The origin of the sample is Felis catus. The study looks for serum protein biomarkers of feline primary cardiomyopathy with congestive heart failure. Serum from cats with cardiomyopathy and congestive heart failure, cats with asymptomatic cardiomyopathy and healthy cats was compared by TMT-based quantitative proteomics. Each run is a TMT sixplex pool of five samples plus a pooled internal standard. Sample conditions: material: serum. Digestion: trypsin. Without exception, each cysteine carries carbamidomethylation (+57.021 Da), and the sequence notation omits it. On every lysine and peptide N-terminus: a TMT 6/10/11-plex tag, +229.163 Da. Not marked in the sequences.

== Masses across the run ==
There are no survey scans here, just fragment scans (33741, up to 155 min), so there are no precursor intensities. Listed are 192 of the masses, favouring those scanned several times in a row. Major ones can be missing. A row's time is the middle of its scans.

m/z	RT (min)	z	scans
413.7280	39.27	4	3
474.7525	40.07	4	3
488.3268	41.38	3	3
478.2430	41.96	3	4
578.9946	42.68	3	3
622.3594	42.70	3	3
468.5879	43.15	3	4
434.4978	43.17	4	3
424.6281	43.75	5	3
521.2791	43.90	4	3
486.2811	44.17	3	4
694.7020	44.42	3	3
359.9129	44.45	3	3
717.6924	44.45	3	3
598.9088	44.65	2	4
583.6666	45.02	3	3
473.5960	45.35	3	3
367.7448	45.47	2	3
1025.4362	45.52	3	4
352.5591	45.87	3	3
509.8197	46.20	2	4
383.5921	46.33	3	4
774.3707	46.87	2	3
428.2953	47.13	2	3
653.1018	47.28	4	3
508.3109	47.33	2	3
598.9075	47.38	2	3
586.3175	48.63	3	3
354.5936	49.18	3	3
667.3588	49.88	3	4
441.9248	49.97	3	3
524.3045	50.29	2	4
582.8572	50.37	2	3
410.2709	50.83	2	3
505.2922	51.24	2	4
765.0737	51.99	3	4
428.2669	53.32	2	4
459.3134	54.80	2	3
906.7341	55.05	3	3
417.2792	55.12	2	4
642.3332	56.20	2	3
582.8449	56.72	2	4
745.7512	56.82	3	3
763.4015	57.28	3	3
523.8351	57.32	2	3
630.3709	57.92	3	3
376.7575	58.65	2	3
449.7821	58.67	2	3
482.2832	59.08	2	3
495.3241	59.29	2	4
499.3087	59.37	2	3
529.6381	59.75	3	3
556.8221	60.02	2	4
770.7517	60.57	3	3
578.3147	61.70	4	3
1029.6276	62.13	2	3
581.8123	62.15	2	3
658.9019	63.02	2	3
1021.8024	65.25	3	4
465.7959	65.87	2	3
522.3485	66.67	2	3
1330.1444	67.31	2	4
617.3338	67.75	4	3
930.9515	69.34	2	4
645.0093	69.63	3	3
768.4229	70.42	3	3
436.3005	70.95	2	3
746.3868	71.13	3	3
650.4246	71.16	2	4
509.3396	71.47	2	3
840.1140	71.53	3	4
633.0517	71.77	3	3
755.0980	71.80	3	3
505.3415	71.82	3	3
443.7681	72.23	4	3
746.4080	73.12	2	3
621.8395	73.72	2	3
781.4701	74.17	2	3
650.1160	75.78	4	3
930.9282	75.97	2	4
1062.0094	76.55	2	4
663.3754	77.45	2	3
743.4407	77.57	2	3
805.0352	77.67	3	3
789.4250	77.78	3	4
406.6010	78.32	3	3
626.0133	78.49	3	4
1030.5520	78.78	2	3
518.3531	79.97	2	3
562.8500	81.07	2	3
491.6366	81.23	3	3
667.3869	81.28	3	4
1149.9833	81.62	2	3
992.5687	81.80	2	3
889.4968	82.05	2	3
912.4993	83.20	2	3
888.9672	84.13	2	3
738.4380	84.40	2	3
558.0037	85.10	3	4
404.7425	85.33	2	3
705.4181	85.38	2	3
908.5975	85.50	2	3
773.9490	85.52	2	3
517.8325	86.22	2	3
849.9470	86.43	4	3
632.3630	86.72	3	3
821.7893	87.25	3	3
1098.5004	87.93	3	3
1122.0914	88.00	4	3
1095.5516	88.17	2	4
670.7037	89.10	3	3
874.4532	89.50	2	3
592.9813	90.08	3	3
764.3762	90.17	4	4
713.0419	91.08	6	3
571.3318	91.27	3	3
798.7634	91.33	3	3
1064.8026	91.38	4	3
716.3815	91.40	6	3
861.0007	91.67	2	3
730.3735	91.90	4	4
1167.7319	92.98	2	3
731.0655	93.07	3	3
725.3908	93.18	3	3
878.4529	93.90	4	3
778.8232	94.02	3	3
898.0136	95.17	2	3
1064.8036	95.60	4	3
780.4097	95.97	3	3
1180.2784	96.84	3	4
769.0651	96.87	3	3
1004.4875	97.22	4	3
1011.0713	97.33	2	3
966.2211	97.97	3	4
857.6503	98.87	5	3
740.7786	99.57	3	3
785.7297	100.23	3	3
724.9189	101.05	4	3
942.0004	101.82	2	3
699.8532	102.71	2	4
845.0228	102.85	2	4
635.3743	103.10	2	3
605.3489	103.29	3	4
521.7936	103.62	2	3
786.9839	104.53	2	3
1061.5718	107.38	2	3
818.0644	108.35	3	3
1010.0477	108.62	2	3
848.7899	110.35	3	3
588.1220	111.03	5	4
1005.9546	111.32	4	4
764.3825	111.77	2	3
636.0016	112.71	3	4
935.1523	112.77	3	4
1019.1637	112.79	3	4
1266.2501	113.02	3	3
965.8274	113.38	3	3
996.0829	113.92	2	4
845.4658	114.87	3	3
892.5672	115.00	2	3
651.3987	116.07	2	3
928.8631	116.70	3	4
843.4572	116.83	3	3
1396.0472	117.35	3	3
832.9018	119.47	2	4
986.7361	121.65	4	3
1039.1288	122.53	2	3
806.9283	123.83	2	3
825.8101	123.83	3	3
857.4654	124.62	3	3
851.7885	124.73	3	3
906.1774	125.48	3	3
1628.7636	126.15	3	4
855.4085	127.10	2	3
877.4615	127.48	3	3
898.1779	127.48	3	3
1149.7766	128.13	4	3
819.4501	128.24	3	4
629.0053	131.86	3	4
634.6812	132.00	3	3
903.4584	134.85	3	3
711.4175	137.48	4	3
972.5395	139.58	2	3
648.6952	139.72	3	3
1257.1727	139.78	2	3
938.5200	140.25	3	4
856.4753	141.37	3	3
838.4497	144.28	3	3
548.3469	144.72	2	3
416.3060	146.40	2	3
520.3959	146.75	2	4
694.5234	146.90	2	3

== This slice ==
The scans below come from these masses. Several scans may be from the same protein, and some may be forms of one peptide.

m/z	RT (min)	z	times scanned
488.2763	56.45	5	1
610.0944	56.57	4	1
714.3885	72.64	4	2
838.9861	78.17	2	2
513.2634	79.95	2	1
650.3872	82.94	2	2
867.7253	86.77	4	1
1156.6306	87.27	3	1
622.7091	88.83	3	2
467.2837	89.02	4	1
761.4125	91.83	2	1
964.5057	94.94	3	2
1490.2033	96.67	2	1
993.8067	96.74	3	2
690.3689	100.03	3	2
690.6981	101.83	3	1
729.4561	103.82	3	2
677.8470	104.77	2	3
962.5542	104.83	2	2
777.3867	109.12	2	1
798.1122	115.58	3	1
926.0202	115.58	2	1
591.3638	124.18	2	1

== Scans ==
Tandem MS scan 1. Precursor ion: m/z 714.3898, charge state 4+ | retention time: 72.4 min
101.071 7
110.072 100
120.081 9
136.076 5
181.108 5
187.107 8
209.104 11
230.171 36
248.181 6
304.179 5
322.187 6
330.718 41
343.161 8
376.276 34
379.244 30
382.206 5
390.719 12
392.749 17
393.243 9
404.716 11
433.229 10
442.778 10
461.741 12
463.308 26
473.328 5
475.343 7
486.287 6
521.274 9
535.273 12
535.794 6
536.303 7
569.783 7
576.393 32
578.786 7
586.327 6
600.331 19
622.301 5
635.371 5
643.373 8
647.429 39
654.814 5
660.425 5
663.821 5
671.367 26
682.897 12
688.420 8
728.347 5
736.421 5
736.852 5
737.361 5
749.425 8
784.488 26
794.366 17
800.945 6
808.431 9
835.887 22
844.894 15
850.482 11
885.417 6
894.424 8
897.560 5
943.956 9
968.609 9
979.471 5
Labelled peaks: 376.276 = y1, 463.308 = y2, 576.393 = y3, 647.429 = y4, 784.488 = y5, 392.749 = y5^2, 897.560 = y6, 968.609 = y7, 486.287 = b2, 600.331 = b3, 671.367 = b4, 808.431 = b5, 404.716 = b5^2, 433.229 = b6^2, 461.741 = b7^2, 535.273 = b8^2, 578.786 = b9^2, 622.301 = b10^2, 736.852 = b12^2, 794.366 = b13^2, 844.894 = b14^2, 894.424 = b15^2, 943.956 = b16^2, 979.471 = b17^2, 682.897 = y11-H2O^2, 569.783 = b9-H2O^2, 663.821 = b11-H2O^2, 728.347 = b12-NH3^2, 835.887 = b14-H2O^2, 885.417 = b15-H2O^2, 643.373 = a4, 181.108 = internal-AH-CO, 209.104 = internal-AH, 322.187 = internal-ALH, 101.071 = imm. Q, 110.072 = imm. H, 120.081 = imm. F, 230.171 = tag ion, 737.361 = b12^2 isotope
Best hit: QQNAHGGFSSTQDTVVALHALSK (prob. 99%)
Protein: Alpha-2-macroglobulin (A2M, A0ABI7YCN6)

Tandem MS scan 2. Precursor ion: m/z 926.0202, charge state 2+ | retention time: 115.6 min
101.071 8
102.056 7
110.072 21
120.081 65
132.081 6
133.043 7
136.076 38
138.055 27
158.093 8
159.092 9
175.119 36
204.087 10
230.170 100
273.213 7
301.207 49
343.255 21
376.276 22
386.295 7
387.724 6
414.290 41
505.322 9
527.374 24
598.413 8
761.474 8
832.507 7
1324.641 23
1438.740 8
Labelled peaks: 175.119 = y1, 301.207 = b1, 414.290 = b2, 527.374 = b3, 598.413 = b4, 761.474 = b5, 832.507 = b6, 158.093 = y1-NH3, 273.213 = a1, 386.295 = a2, 101.071 = imm. Q, 120.081 = imm. F, 136.076 = imm. Y, 230.170 = tag ion
Best hit: ALLAYAFALVGNQDR (prob. 99%)
Protein: Alpha-2-macroglobulin (A2M, A0ABI7YCN6)

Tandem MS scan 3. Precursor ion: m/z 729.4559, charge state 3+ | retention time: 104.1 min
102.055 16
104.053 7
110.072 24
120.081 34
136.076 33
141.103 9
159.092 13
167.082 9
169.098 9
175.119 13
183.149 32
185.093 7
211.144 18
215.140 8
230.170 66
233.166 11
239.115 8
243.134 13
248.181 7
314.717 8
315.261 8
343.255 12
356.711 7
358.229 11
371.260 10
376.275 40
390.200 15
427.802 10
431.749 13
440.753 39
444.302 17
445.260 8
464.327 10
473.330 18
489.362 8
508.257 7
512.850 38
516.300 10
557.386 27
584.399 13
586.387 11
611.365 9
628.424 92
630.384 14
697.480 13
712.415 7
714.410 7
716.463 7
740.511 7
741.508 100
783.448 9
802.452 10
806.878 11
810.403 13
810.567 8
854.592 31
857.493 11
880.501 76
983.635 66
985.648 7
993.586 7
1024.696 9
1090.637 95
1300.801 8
Labelled peaks: 175.119 = y1, 611.365 = y5, 712.415 = y6, 356.711 = y6^2, 783.448 = y7, 880.501 = y8, 440.753 = y8^2, 993.586 = y9, 1090.637 = y10, 343.255 = b1, 444.302 = b2, 557.386 = b3, 628.424 = b4, 741.508 = b5, 854.592 = b6, 983.635 = b7, 431.749 = y8-H2O^2, 315.261 = a1, 141.103 = internal-PA-CO, 169.098 = internal-PA, 183.149 = internal-IP-CO, 211.144 = internal-IP, 215.140 = internal-TI, 239.115 = internal-TH, 243.134 = internal-LE, 102.055 = imm. E, 110.072 = imm. H, 230.170 = tag ion
Best hit: ITIALLEIPLPATHTVVR (prob. 99%)
Protein: Alpha-2-macroglobulin (A2M, A0ABI7YCN6)

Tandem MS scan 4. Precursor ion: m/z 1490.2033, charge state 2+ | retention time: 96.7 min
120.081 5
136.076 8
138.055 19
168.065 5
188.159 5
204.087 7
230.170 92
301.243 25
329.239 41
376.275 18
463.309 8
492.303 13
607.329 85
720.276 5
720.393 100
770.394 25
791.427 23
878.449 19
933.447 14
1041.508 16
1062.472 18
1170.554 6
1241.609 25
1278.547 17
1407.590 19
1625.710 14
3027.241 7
Labelled peaks: 376.275 = y1, 463.309 = y2, 720.393 = y4, 791.427 = y5, 878.449 = y6, 1041.508 = y7, 1170.554 = y8, 1241.609 = y9, 329.239 = b1, 492.303 = b2, 607.329 = b3, 770.394 = b4, 933.447 = b5, 1407.590 = b9, 1625.710 = b11, 301.243 = a1, 120.081 = imm. F, 136.076 = imm. Y, 230.170 = tag ion
Best hit: VYDYYETDEFAIAEYSAPCSK (prob. 99%)
Protein: Alpha-2-macroglobulin (A2M, A0ABI7YCN6)

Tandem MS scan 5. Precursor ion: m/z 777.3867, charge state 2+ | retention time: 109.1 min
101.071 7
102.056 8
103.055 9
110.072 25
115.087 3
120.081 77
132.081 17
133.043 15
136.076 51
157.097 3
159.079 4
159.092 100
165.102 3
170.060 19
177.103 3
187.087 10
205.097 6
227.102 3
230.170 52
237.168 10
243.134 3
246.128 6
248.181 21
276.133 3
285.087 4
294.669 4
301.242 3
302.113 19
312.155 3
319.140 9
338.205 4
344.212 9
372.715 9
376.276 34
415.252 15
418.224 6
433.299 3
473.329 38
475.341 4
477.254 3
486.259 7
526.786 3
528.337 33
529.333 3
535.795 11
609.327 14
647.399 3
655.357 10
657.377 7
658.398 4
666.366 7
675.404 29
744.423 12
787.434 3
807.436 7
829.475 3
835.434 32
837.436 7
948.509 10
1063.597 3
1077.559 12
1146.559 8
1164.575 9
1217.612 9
Labelled peaks: 319.140 = y2, 344.212 = b1, 415.252 = b2, 528.337 = b3, 675.404 = b4, 835.434 = b5, 948.509 = b6, 1077.559 = b7, 1164.575 = b8, 302.113 = y2-NH3, 1146.559 = b8-H2O, 1217.612 = b9-H2O, 807.436 = a5, 243.134 = internal-LE, 102.056 = imm. E, 120.081 = imm. F, 133.043 = imm. C(cam), 159.092 = imm. W, 230.170 = tag ion
Best hit: NALFCLESAWN (prob. 99%)
Protein: Alpha-2-macroglobulin (A2M, A0ABI7YCN6)

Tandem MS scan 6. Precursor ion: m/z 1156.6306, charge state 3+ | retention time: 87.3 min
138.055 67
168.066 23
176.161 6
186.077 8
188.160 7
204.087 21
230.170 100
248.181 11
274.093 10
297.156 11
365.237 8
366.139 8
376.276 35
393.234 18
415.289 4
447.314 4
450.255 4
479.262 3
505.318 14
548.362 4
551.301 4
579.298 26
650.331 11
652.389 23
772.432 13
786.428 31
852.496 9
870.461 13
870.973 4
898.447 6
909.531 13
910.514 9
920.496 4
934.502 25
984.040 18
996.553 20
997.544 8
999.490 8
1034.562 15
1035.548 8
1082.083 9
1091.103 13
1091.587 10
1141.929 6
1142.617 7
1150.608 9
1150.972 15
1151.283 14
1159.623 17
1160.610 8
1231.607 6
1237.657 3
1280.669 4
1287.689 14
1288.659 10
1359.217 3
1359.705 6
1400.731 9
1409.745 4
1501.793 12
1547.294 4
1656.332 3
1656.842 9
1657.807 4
Labelled peaks: 376.276 = y1, 505.318 = y2, 652.389 = y3, 852.496 = y5, 909.531 = y6, 996.553 = y7, 1159.623 = y8, 1287.689 = y9, 1501.793 = y11, 393.234 = b1, 450.255 = b2, 579.298 = b3, 650.331 = b4, 898.447 = b6, 999.490 = b7, 786.428 = b11^2, 870.461 = b13^2, 934.502 = b14^2, 984.040 = b15^2, 1034.562 = b16^2, 1091.103 = b17^2, 1359.217 = b22^2, 1082.083 = b17-H2O^2, 365.237 = a1, 551.301 = a3, 1150.608 = precursor-H2O^3, 297.156 = internal-PAQ, 415.289 = internal-GK, 230.170 = tag ion
Best hit: YGEATFTGTGKPAQVTIQYSGTVFEK (prob. 99%)
Protein: Alpha-2-macroglobulin (A2M, A0ABI7YCN6)

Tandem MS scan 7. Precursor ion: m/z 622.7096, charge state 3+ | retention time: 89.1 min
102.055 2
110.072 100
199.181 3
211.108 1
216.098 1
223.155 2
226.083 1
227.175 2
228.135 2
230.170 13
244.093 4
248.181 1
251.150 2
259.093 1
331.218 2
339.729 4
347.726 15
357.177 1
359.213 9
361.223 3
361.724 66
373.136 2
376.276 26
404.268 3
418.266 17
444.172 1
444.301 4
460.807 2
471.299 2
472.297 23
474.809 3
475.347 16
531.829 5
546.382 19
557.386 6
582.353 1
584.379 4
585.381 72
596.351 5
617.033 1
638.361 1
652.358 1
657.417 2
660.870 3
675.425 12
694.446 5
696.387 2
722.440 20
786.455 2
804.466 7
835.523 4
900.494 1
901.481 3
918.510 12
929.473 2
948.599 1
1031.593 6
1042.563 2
Labelled peaks: 376.276 = y1, 475.347 = y2, 546.382 = y3, 675.425 = y4, 804.466 = y5, 918.510 = y6, 1031.593 = y7, 359.213 = b1, 472.297 = b2, 585.381 = b3, 722.440 = b4, 361.724 = b4^2, 835.523 = b5, 418.266 = b5^2, 948.599 = b6, 474.809 = b6^2, 531.829 = b7^2, 596.351 = b8^2, 660.870 = b9^2, 696.387 = b10^2, 657.417 = y4-H2O, 786.455 = y5-H2O, 900.494 = y6-H2O, 901.481 = y6-NH3, 652.358 = b9-NH3^2, 331.218 = a1, 444.301 = a2, 557.386 = a3, 694.446 = a4, 617.033 = precursor-NH3^3, 199.181 = internal-LL-CO, 216.098 = internal-NE-CO, 223.155 = internal-LH-CO, 226.083 = internal-NE-H2O, 227.175 = internal-LL, 228.135 = internal-LN, 244.093 = internal-NE, 251.150 = internal-LH, 259.093 = internal-EE, 357.177 = internal-LNE, 373.136 = internal-NEE, 444.172 = internal-NEEA, 102.055 = imm. E, 110.072 = imm. H, 230.170 = tag ion
Best hit: ELLHLLNEEAVK (prob. 99%)
Protein: Alpha-2-macroglobulin (A2M, A0ABI7YCN6)

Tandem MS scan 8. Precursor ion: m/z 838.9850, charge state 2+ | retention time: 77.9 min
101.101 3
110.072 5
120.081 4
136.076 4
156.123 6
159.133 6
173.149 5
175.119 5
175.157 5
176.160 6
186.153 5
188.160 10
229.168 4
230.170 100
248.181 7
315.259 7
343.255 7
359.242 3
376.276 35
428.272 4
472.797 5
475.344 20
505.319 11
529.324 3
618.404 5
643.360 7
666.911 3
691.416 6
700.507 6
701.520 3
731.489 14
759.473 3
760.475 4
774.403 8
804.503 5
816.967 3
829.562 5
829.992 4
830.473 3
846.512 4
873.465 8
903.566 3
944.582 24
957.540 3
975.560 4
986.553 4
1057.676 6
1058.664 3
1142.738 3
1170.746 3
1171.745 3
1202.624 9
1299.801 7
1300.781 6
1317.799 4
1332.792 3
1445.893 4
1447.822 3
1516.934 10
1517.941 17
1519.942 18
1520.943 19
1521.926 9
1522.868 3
Labelled peaks: 376.276 = y1, 475.344 = y2, 691.416 = y4, 804.503 = y5, 903.566 = y6, 428.272 = b2, 529.324 = b3, 643.360 = b4, 774.403 = b5, 873.465 = b6, 986.553 = b7, 1202.624 = b9, 359.242 = y1-NH3, 829.992 = precursor-H2O^2, 830.473 = precursor-NH3^2, 230.170 = tag ion
Best hit: PTTNMVITDVK (prob. 99%)
Protein: Alpha-2-macroglobulin (A2M, A0ABI7YCN6)

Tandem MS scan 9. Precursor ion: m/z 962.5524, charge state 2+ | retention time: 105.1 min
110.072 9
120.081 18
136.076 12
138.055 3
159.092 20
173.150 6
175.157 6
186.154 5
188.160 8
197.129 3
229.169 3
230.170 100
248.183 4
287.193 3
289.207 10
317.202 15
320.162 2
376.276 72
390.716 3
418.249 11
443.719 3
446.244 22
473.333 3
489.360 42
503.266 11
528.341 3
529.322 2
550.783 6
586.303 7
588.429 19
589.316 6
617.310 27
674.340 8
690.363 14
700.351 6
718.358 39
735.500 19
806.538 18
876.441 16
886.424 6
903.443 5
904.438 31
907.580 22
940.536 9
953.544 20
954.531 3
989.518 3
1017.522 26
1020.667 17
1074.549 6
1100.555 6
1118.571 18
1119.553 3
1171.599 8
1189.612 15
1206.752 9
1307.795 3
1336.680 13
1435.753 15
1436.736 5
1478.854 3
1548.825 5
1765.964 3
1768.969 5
Labelled peaks: 376.276 = y1, 489.360 = y2, 588.429 = y3, 735.500 = y4, 806.538 = y5, 907.580 = y6, 1020.667 = y7, 1206.752 = y8, 1307.795 = y9, 1478.854 = y11, 317.202 = b1, 446.244 = b2, 503.266 = b3, 617.310 = b4, 718.358 = b5, 904.438 = b6, 1017.522 = b7, 1118.571 = b8, 1189.612 = b9, 1336.680 = b10, 1435.753 = b11, 1548.825 = b12, 700.351 = b5-H2O, 886.424 = b6-H2O, 1100.555 = b8-H2O, 1171.599 = b9-H2O, 289.207 = a1, 418.249 = a2, 589.316 = a4, 690.363 = a5, 876.441 = a6, 953.544 = precursor-H2O^2, 320.162 = internal-TAF, 120.081 = imm. F, 159.092 = imm. W, 230.170 = tag ion
Best hit: SEGNTWLTAFVLK (prob. 99%)
Protein: Alpha-2-macroglobulin (A2M, A0ABI7YCN6)

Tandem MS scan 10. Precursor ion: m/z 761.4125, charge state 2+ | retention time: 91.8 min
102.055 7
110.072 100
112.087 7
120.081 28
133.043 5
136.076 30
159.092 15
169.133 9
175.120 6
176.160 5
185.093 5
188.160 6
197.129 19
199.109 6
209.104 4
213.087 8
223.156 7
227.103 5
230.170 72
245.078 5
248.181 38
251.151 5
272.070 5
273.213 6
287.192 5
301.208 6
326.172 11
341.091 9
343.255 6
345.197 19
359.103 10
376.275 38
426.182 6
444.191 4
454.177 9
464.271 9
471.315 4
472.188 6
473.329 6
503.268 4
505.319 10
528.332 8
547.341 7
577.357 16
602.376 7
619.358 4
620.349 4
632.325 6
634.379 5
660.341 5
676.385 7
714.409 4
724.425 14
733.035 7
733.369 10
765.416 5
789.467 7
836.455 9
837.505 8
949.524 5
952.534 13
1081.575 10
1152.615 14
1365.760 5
Labelled peaks: 301.208 = b1, 464.271 = b2, 577.357 = b3, 724.425 = b4, 837.505 = b5, 952.534 = b6, 1081.575 = b7, 1152.615 = b8, 102.055 = y1-H2O, 273.213 = a1, 110.072 = imm. H, 120.081 = imm. F, 136.076 = imm. Y, 230.170 = tag ion
Best hit: AYIFIDEAHIT (prob. 99%)
Protein: Alpha-2-macroglobulin (A2M, A0ABI7YCN6)

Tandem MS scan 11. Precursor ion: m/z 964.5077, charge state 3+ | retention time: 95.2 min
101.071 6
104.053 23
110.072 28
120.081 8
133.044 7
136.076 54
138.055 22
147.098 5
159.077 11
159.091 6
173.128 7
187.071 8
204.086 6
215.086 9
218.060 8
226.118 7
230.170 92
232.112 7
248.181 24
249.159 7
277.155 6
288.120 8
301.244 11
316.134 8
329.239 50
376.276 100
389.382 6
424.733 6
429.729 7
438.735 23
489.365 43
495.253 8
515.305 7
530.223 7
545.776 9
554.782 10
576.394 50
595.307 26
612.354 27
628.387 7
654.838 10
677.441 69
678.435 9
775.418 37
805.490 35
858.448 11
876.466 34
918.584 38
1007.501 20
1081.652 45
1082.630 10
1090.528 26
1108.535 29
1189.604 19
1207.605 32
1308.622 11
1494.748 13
Labelled peaks: 376.276 = y1, 489.365 = y2, 576.394 = y3, 677.441 = y4, 805.490 = y5, 918.584 = y6, 1081.652 = y7, 329.239 = b1, 612.354 = b4, 775.418 = b5, 876.466 = b6, 1007.501 = b7, 1108.535 = b8, 1207.605 = b9, 1494.748 = b12, 858.448 = b6-H2O, 1090.528 = b8-H2O, 1189.604 = b9-H2O, 301.244 = a1, 159.077 = internal-TG, 187.071 = internal-GE, 218.060 = internal-GC, 249.159 = internal-YL-CO, 277.155 = internal-YL, 288.120 = internal-TGE, 101.071 = imm. Q, 104.053 = imm. M, 133.044 = imm. C(cam), 136.076 = imm. Y, 230.170 = tag ion
Best hit: VPGEYTMTVTGEGCVYLQTSLK (prob. 99%)
Protein: Alpha-2-macroglobulin (A2M, A0ABI7YCN6)

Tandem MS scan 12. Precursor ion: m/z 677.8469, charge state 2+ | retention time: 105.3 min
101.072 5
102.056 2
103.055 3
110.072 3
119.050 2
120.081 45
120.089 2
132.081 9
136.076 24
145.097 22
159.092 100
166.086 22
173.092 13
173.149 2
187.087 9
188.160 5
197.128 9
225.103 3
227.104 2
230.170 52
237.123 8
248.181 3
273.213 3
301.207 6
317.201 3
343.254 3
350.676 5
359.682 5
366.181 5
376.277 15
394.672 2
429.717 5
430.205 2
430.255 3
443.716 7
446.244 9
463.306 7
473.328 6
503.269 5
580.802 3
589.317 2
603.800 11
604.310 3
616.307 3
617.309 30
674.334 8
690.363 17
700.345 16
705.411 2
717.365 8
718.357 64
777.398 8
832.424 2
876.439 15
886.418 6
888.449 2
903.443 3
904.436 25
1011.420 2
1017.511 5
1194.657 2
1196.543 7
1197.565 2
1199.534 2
Against scan 9, this peptide measures about 569.41 Da lighter. Recurring here: scan 9's b1, b2, b3, b4, b5 and b6. Moved by the same mass: scan 9's y4 to 166.086 (y1 here), y5 to 237.123 (y2 here).
Labelled peaks: 166.086 = y1, 237.123 = y2, 317.201 = b1, 446.244 = b2, 503.269 = b3, 617.309 = b4, 718.357 = b5, 904.436 = b6, 700.345 = b5-H2O, 886.418 = b6-H2O, 589.317 = a4, 690.363 = a5, 876.439 = a6, 145.097 = internal-TA-CO, 173.092 = internal-TA, 102.056 = imm. E, 120.081 = imm. F, 159.092 = imm. W, 230.170 = tag ion
Best hit: SEGNTWLTAF (prob. 99%)
Protein: Alpha-2-macroglobulin (A2M, A0ABI7YCN6)

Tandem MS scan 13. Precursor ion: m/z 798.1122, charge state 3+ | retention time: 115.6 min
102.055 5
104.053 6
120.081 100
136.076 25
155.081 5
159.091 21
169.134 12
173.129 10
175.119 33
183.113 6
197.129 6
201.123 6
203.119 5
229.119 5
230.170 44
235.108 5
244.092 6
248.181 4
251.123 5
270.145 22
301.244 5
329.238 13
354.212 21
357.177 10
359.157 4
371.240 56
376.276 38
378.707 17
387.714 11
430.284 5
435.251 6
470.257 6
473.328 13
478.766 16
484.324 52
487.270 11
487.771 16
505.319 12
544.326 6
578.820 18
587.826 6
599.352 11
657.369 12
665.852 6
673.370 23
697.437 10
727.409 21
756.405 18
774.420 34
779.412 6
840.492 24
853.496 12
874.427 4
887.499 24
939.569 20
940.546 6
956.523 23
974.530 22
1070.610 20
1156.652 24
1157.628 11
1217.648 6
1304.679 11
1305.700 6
Labelled peaks: 175.119 = y1, 371.240 = y3, 484.324 = y4, 599.352 = y5, 727.409 = y6, 840.492 = y7, 939.569 = y8, 1070.610 = y9, 1217.648 = y10, 1304.679 = y11, 329.238 = b1, 430.284 = b2, 544.326 = b3, 673.370 = b4, 774.420 = b5, 887.499 = b6, 974.530 = b7, 354.212 = y3-NH3, 756.405 = b5-H2O, 956.523 = b7-H2O, 1156.652 = b9-H2O, 1157.628 = b9-NH3, 301.244 = a1, 169.134 = internal-PV-CO, 173.129 = internal-LS-CO, 183.113 = internal-LS-H2O, 197.129 = internal-PV, 201.123 = internal-LS, 229.119 = internal-DI, 235.108 = internal-SF, 244.092 = internal-NE, 357.177 = internal-LQD, 470.257 = internal-LQDI, 102.055 = imm. E, 104.053 = imm. M, 120.081 = imm. F, 230.170 = tag ion
Best hit: VTNETLSLSFMVLQDIPVR selected as M+1 (prob. 99%)
Protein: Alpha-2-macroglobulin (A2M, A0ABI7YCN6)

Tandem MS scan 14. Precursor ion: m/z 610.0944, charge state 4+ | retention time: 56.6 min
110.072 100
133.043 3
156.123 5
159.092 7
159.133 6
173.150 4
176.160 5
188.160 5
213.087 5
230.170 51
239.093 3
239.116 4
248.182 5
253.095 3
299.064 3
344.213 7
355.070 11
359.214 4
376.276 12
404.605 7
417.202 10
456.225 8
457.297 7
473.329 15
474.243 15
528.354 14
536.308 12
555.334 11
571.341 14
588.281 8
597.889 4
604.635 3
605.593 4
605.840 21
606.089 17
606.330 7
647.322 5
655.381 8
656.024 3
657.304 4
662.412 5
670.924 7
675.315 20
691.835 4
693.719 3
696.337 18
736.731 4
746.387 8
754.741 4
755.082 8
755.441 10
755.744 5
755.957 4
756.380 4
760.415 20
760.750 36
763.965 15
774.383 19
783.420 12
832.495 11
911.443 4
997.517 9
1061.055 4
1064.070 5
Labelled peaks: 376.276 = y1, 473.329 = y2, 528.354 = y5^2, 404.605 = y6^3, 670.924 = y7^2, 763.965 = y8^2, 832.495 = y9^2, 555.334 = y9^3, 655.381 = y12^3, 693.719 = y13^3, 359.214 = b1, 474.243 = b2, 588.281 = b3, 675.315 = b4, 774.383 = b5, 911.443 = b6, 456.225 = b6^2, 691.835 = b9^2, 597.889 = y6-NH3^2, 662.412 = y7-NH3^2, 657.304 = b4-H2O, 756.380 = b5-H2O, 647.322 = a4, 746.387 = a5, 605.593 = precursor-H2O^4, 605.840 = precursor-NH3^4, 110.072 = imm. H, 159.092 = imm. W, 230.170 = tag ion, 606.089 = precursor-NH3^4 isotope
Best hit: EDNSVHWERPQKPK (prob. 99%)
Protein: Alpha-2-macroglobulin (A2M, A0ABI7YCN6)
Further peaks fit a co-eluting peptide: NINPDVDHCCK (3+), giving 457.297 = b2, 536.308 = y2, 571.341 = b3, 696.337 = y3, 783.420 = b5, 997.517 = b7

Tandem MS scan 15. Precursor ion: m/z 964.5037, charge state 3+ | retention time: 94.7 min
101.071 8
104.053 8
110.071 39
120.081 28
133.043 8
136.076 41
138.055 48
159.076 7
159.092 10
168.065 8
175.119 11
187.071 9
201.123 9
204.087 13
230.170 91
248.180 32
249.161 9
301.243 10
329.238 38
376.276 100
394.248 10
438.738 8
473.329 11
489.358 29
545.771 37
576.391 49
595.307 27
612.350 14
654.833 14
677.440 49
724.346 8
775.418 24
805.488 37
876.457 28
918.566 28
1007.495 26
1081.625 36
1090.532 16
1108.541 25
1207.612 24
The same precursor as scan 11. Recurring here: that scan's b8, b9, y1, y2, y3, y4, y5 and y6.
Labelled peaks: 376.276 = y1, 489.358 = y2, 576.391 = y3, 677.440 = y4, 805.488 = y5, 918.566 = y6, 1081.625 = y7, 329.238 = b1, 612.350 = b4, 775.418 = b5, 876.457 = b6, 1007.495 = b7, 1108.541 = b8, 1207.612 = b9, 394.248 = y5-H2O^2, 1090.532 = b8-H2O, 301.243 = a1, 159.076 = internal-TG, 187.071 = internal-GE, 201.123 = internal-TV, 101.071 = imm. Q, 104.053 = imm. M, 133.043 = imm. C(cam), 136.076 = imm. Y, 230.170 = tag ion
Best hit: VPGEYTMTVTGEGCVYLQTSLK (prob. 99%)
Protein: Alpha-2-macroglobulin (A2M, A0ABI7YCN6)

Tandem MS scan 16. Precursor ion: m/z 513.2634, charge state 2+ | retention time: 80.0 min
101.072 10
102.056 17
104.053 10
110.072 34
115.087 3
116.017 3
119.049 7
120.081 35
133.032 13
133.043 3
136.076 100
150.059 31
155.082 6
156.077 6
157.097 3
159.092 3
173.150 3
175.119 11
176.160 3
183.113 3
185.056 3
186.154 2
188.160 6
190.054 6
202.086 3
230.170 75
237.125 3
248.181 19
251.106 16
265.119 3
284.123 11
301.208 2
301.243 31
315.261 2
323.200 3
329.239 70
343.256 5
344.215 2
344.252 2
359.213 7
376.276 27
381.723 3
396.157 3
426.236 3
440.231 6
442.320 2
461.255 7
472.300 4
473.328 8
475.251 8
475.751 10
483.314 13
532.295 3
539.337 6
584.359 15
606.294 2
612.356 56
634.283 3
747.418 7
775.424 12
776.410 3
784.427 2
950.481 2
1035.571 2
Against scan 15, the neutral mass is about 1865.98 Da lighter. The peaks in common include scan 15's b1, b4 and b5.
Labelled peaks: 150.059 = y1, 251.106 = y2, 329.239 = b1, 483.314 = b3, 612.356 = b4, 775.424 = b5, 396.157 = y3-H2O, 301.243 = a1, 584.359 = a4, 155.082 = internal-PG, 237.125 = internal-YT-CO, 265.119 = internal-YT, 284.123 = internal-PGE, 102.056 = imm. E, 104.053 = imm. M, 136.076 = imm. Y, 230.170 = tag ion
Best hit: VPGEYTM (prob. 95%)
Protein: Alpha-2-macroglobulin (A2M, A0ABI7YCN6)

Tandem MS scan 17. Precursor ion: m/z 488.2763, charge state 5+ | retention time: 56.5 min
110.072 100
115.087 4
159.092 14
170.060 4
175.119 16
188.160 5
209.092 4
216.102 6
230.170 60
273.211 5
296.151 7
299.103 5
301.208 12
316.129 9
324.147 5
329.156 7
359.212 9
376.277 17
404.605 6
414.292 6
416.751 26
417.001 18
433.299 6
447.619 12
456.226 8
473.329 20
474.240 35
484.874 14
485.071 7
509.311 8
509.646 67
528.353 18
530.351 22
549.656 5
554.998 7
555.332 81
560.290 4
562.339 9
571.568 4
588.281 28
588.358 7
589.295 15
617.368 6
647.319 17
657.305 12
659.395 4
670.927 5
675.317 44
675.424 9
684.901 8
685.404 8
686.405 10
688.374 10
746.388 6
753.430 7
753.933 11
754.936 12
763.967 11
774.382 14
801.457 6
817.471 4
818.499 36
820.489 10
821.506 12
The same neutral mass as scan 14, in a different charge state and at about the same time. The peaks in common include that scan's b6^2, y1, y2, y5^2, y6^3, y7^2, y8^2 and y9^3.
Labelled peaks: 376.277 = y1, 473.329 = y2, 528.353 = y5^2, 404.605 = y6^3, 670.927 = y7^2, 447.619 = y7^3, 763.967 = y8^2, 509.646 = y8^3, 555.332 = y9^3, 588.358 = y10^3, 617.368 = y11^3, 359.212 = b1, 474.240 = b2, 588.281 = b3, 675.317 = b4, 774.382 = b5, 456.226 = b6^2, 657.305 = b4-H2O, 560.290 = a3, 647.319 = a4, 746.388 = a5, 484.874 = precursor-NH3^5, 296.151 = internal-HW-CO, 316.129 = internal-WE, 324.147 = internal-HW, 110.072 = imm. H, 159.092 = imm. W, 230.170 = tag ion, 485.071 = precursor-NH3^5 isotope
Best hit: EDNSVHWERPQKPK (prob. 99%)
Protein: Alpha-2-macroglobulin (A2M, A0ABI7YCN6)

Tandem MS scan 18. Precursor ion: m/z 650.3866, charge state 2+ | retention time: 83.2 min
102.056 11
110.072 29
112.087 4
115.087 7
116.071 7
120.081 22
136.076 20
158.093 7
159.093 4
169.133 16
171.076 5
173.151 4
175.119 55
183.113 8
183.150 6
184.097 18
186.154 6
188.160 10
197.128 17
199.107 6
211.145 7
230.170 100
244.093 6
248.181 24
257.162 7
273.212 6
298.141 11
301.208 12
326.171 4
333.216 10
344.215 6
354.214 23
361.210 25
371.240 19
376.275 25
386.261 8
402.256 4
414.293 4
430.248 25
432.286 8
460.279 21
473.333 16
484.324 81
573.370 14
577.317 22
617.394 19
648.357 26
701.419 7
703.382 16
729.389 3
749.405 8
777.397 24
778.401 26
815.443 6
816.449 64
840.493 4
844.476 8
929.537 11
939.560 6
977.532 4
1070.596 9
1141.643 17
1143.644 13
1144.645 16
Labelled peaks: 175.119 = y1, 371.240 = y3, 484.324 = y4, 840.493 = y7, 939.560 = y8, 361.210 = b1, 460.279 = b2, 701.419 = b4, 816.449 = b5, 929.537 = b6, 158.093 = y1-NH3, 257.162 = y2-NH3, 354.214 = y3-NH3, 333.216 = a1, 432.286 = a2, 326.171 = internal-DIP, 112.087 = imm. R-NH3, 230.170 = tag ion
Best hit: MVLQDIPVR (prob. 99%)
Protein: Alpha-2-macroglobulin (A2M, A0ABI7YCN6)

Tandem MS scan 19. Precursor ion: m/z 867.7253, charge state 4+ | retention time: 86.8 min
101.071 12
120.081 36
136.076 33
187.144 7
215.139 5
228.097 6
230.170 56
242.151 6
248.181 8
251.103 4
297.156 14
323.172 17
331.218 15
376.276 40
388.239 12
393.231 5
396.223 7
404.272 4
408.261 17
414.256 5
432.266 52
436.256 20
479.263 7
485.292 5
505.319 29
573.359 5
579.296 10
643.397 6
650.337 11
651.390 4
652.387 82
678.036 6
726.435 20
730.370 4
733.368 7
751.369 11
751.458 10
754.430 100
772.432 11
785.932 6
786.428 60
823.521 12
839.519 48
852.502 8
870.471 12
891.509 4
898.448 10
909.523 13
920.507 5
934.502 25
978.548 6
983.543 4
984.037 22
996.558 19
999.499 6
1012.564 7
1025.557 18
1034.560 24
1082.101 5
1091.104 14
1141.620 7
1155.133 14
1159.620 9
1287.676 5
The same neutral mass as scan 6, at another charge. The peaks in common include scan 6's y1, y2, y3, y5, y6, y7, y8 and y9.
Labelled peaks: 376.276 = y1, 505.319 = y2, 652.387 = y3, 751.458 = y4, 852.502 = y5, 909.523 = y6, 996.558 = y7, 1159.620 = y8, 1287.676 = y9, 393.231 = b1, 579.296 = b3, 650.337 = b4, 898.448 = b6, 999.499 = b7, 786.428 = b11^2, 870.471 = b13^2, 934.502 = b14^2, 984.037 = b15^2, 1034.560 = b16^2, 1091.104 = b17^2, 1155.133 = b18^2, 891.509 = y6-H2O, 978.548 = y7-H2O, 1141.620 = y8-H2O, 733.368 = b5-H2O, 1025.557 = b16-H2O^2, 1082.101 = b17-H2O^2, 187.144 = internal-TI-CO, 215.139 = internal-TI, 242.151 = internal-IQ, 251.103 = internal-YS, 297.156 = internal-PAQ, 396.223 = internal-PAQV, 573.359 = internal-GTGK, 101.071 = imm. Q, 120.081 = imm. F, 136.076 = imm. Y, 230.170 = tag ion
Best hit: YGEATFTGTGKPAQVTIQYSGTVFEK (prob. 99%)
Protein: Alpha-2-macroglobulin (A2M, A0ABI7YCN6)

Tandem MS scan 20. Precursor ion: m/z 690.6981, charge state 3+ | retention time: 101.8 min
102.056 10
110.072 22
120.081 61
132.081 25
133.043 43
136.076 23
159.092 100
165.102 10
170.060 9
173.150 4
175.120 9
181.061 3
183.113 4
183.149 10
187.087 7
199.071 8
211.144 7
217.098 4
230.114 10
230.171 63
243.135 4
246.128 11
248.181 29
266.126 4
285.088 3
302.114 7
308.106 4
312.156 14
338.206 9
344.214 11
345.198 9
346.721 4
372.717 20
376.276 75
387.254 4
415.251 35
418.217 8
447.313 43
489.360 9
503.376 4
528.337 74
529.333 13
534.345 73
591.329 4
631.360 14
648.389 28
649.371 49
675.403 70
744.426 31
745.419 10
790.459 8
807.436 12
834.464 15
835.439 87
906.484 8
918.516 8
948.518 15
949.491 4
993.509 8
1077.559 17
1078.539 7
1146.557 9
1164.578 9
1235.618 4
Labelled peaks: 376.276 = y1, 447.313 = y2, 534.345 = y3, 649.371 = y4, 906.484 = y6, 993.509 = y7, 344.214 = b1, 415.251 = b2, 528.337 = b3, 675.403 = b4, 835.439 = b5, 948.518 = b6, 1077.559 = b7, 1164.578 = b8, 1235.618 = b9, 631.360 = y4-H2O, 387.254 = a2, 807.436 = a5, 243.135 = internal-LE, 302.114 = internal-WN(+0.98), 308.106 = internal-FC, 102.056 = imm. E, 120.081 = imm. F, 133.043 = imm. C(cam), 159.092 = imm. W, 230.171 = tag ion
Best hit: NALFCLESAWN(+0.98)SAK (prob. 30%) / NALFCLESAWNSAK selected as M+1 (prob. 10%)
Deamidation and a 13C precursor both add about 1 Da.
Protein: Alpha-2-macroglobulin (A2M, A0ABI7YCN6), if the peptide is right

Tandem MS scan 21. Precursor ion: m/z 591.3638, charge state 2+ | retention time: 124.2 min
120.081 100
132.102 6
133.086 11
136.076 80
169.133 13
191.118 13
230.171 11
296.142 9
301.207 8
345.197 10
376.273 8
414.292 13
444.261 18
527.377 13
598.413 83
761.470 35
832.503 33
Against scan 2, this peptide measures about 669.31 Da lighter. Recurring here: that scan's b1, b2, b3, b4 and b5.
Labelled peaks: 132.102 = y1, 301.207 = b1, 414.292 = b2, 527.377 = b3, 598.413 = b4, 761.470 = b5, 120.081 = imm. F, 136.076 = imm. Y, 230.171 = tag ion
Best hit: ALLAYAFAL (prob. 90%) / AILAYAFAL (prob. 5%)
The I/L forms fit the peaks equally well.
Protein: Alpha-2-macroglobulin (A2M, A0ABI7YCN6)

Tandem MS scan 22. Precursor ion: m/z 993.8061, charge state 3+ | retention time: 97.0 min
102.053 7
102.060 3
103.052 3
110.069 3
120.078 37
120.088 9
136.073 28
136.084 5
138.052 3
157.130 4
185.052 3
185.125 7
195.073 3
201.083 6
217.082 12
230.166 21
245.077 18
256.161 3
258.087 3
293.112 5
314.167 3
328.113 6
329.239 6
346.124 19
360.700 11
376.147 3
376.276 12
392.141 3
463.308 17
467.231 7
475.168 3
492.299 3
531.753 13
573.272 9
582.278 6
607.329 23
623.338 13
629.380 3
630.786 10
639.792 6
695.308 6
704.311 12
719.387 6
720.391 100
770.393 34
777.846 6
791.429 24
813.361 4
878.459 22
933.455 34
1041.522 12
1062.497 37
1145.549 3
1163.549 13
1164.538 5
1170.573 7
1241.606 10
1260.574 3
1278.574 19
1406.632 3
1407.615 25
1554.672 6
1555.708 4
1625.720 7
Same neutral mass as scan 4, in a different charge state and at about the same time. Shared peaks include scan 4's y1, y2, y4, y5, y6, y7, y8 and y9.
Labelled peaks: 376.276 = y1, 463.308 = y2, 623.338 = y3, 720.391 = y4, 360.700 = y4^2, 791.429 = y5, 878.459 = y6, 1041.522 = y7, 1170.573 = y8, 1241.606 = y9, 329.239 = b1, 492.299 = b2, 607.329 = b3, 770.393 = b4, 933.455 = b5, 1062.497 = b6, 1163.549 = b7, 1278.574 = b8, 1407.615 = b9, 1554.672 = b10, 1625.720 = b11, 217.082 = internal-TD, 245.077 = internal-DE, 293.112 = internal-YE, 328.113 = internal-ETD-H2O, 346.124 = internal-ETD, 475.168 = internal-ETDE
Best hit: VYDYYETDEFAIAEYSAPCSK (prob. 99%)
Protein: Alpha-2-macroglobulin (A2M, A0ABI7YCN6)

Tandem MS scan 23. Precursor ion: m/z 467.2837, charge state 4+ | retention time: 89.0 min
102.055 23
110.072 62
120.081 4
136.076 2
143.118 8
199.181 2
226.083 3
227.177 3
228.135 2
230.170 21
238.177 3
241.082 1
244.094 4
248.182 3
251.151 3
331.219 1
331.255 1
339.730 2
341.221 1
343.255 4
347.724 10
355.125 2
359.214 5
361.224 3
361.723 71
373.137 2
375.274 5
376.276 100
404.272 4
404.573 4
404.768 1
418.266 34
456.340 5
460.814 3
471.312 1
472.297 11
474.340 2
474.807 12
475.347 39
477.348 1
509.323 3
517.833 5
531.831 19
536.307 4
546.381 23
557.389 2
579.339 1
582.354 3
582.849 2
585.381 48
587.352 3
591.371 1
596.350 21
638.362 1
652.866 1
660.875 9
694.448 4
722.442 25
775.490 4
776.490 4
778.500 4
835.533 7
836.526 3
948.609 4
The same neutral mass as scan 7, in a different charge state and at about the same time. Shared peaks include scan 7's b6, b6^2, b7^2, b8^2, b9^2, y1, y2 and y3.
Labelled peaks: 376.276 = y1, 475.347 = y2, 238.177 = y2^2, 546.381 = y3, 359.214 = b1, 472.297 = b2, 585.381 = b3, 722.442 = b4, 361.723 = b4^2, 835.533 = b5, 418.266 = b5^2, 948.609 = b6, 474.807 = b6^2, 531.831 = b7^2, 596.350 = b8^2, 660.875 = b9^2, 587.352 = b8-H2O^2, 331.219 = a1, 557.389 = a3, 694.448 = a4, 199.181 = internal-LL-CO, 226.083 = internal-NE-H2O, 227.177 = internal-LL, 228.135 = internal-LN, 244.094 = internal-NE, 251.151 = internal-LH, 341.221 = internal-LLN, 355.125 = internal-NEE-H2O, 373.137 = internal-NEE, 102.055 = imm. E, 110.072 = imm. H, 230.170 = tag ion
Best hit: ELLHLLNEEAVK (prob. 99%)
Protein: Alpha-2-macroglobulin (A2M, A0ABI7YCN6)

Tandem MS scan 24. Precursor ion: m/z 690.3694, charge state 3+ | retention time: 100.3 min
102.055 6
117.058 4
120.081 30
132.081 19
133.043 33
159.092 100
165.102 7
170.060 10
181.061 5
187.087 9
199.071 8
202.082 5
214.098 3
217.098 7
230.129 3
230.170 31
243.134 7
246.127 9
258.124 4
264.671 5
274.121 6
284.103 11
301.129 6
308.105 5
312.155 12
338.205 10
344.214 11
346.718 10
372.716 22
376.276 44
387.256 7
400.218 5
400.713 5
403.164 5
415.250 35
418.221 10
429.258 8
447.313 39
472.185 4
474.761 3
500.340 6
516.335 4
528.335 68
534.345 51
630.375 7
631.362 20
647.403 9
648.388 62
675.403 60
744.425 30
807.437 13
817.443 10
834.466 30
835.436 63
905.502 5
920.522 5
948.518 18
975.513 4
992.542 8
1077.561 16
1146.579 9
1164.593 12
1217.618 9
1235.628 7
Relative to scan 5, this peptide measures about 515.33 Da heavier. Shared peaks include scan 5's b1, b2, b3, b4, b5, b6, b7 and b8. Moved by the same mass: that scan's y2 to 834.466 (y5 here).
Labelled peaks: 376.276 = y1, 447.313 = y2, 534.345 = y3, 648.388 = y4, 834.466 = y5, 905.502 = y6, 992.542 = y7, 344.214 = b1, 415.250 = b2, 528.335 = b3, 675.403 = b4, 835.436 = b5, 948.518 = b6, 1077.561 = b7, 1164.593 = b8, 1235.628 = b9, 516.335 = y3-H2O, 630.375 = y4-H2O, 631.362 = y4-NH3, 817.443 = y5-NH3, 975.513 = y7-NH3, 1146.579 = b8-H2O, 1217.618 = b9-H2O, 387.256 = a2, 500.340 = a3, 807.437 = a5, 920.522 = a6, 202.082 = internal-NS, 230.129 = internal-AW-CO, 243.134 = internal-LE, 246.127 = internal-CL-CO, 258.124 = internal-AW, 274.121 = internal-CL, 301.129 = internal-WN, 308.105 = internal-FC, 403.164 = internal-CLE, 102.055 = imm. E, 120.081 = imm. F, 133.043 = imm. C(cam), 159.092 = imm. W, 230.170 = tag ion
Best hit: NALFCLESAWNSAK (prob. 99%)
Protein: Alpha-2-macroglobulin (A2M, A0ABI7YCN6)

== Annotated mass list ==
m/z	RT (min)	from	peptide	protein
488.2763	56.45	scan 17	EDNSVHWERPQKPK	A2M
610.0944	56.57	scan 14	EDNSVHWERPQKPK	A2M
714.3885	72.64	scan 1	QQNAHGGFSSTQDTVVALHALSK	A2M
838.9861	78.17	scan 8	PTTNMVITDVK	A2M
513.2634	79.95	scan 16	VPGEYTM	A2M
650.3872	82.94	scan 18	MVLQDIPVR	A2M
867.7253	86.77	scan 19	YGEATFTGTGKPAQVTIQYSGTVFEK	A2M
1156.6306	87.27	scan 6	YGEATFTGTGKPAQVTIQYSGTVFEK	A2M
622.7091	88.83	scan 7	ELLHLLNEEAVK	A2M
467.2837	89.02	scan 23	ELLHLLNEEAVK	A2M
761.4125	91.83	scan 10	AYIFIDEAHIT	A2M
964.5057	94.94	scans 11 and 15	VPGEYTMTVTGEGCVYLQTSLK	A2M
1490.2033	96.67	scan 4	VYDYYETDEFAIAEYSAPCSK	A2M
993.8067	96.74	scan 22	VYDYYETDEFAIAEYSAPCSK	A2M
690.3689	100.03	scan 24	NALFCLESAWNSAK	A2M
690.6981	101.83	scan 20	NALFCLESAWN(+0.98)SAK (only a guess)	A2M, if the peptide is right
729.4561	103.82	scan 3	ITIALLEIPLPATHTVVR	A2M
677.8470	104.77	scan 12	SEGNTWLTAF	A2M
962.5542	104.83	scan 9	SEGNTWLTAFVLK	A2M
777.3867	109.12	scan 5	NALFCLESAWN	A2M
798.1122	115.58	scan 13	VTNETLSLSFMVLQDIPVR selected as M+1	A2M
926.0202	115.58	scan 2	ALLAYAFALVGNQDR	A2M
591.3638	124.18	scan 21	ALLAYAFAL	A2M

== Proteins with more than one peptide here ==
- Scans 1, 2, 3, 4, 5, 6, 7, 8, 9, 10, 11, 12, 13, 14, 15, 16, 17, 18, 19, 21, 22, 23 and 24: 18 peptides of Alpha-2-macroglobulin (A2M, A0ABI7YCN6). These scans cover residues 1025-1037, 1044-1054, 1095-1126, 1138-1152, 1155-1180, 1231-1279, 1298-1319, 1364-1374, 1412-1430 and 1439-1459 of its 1464 residues. Scan 20 may belong here too.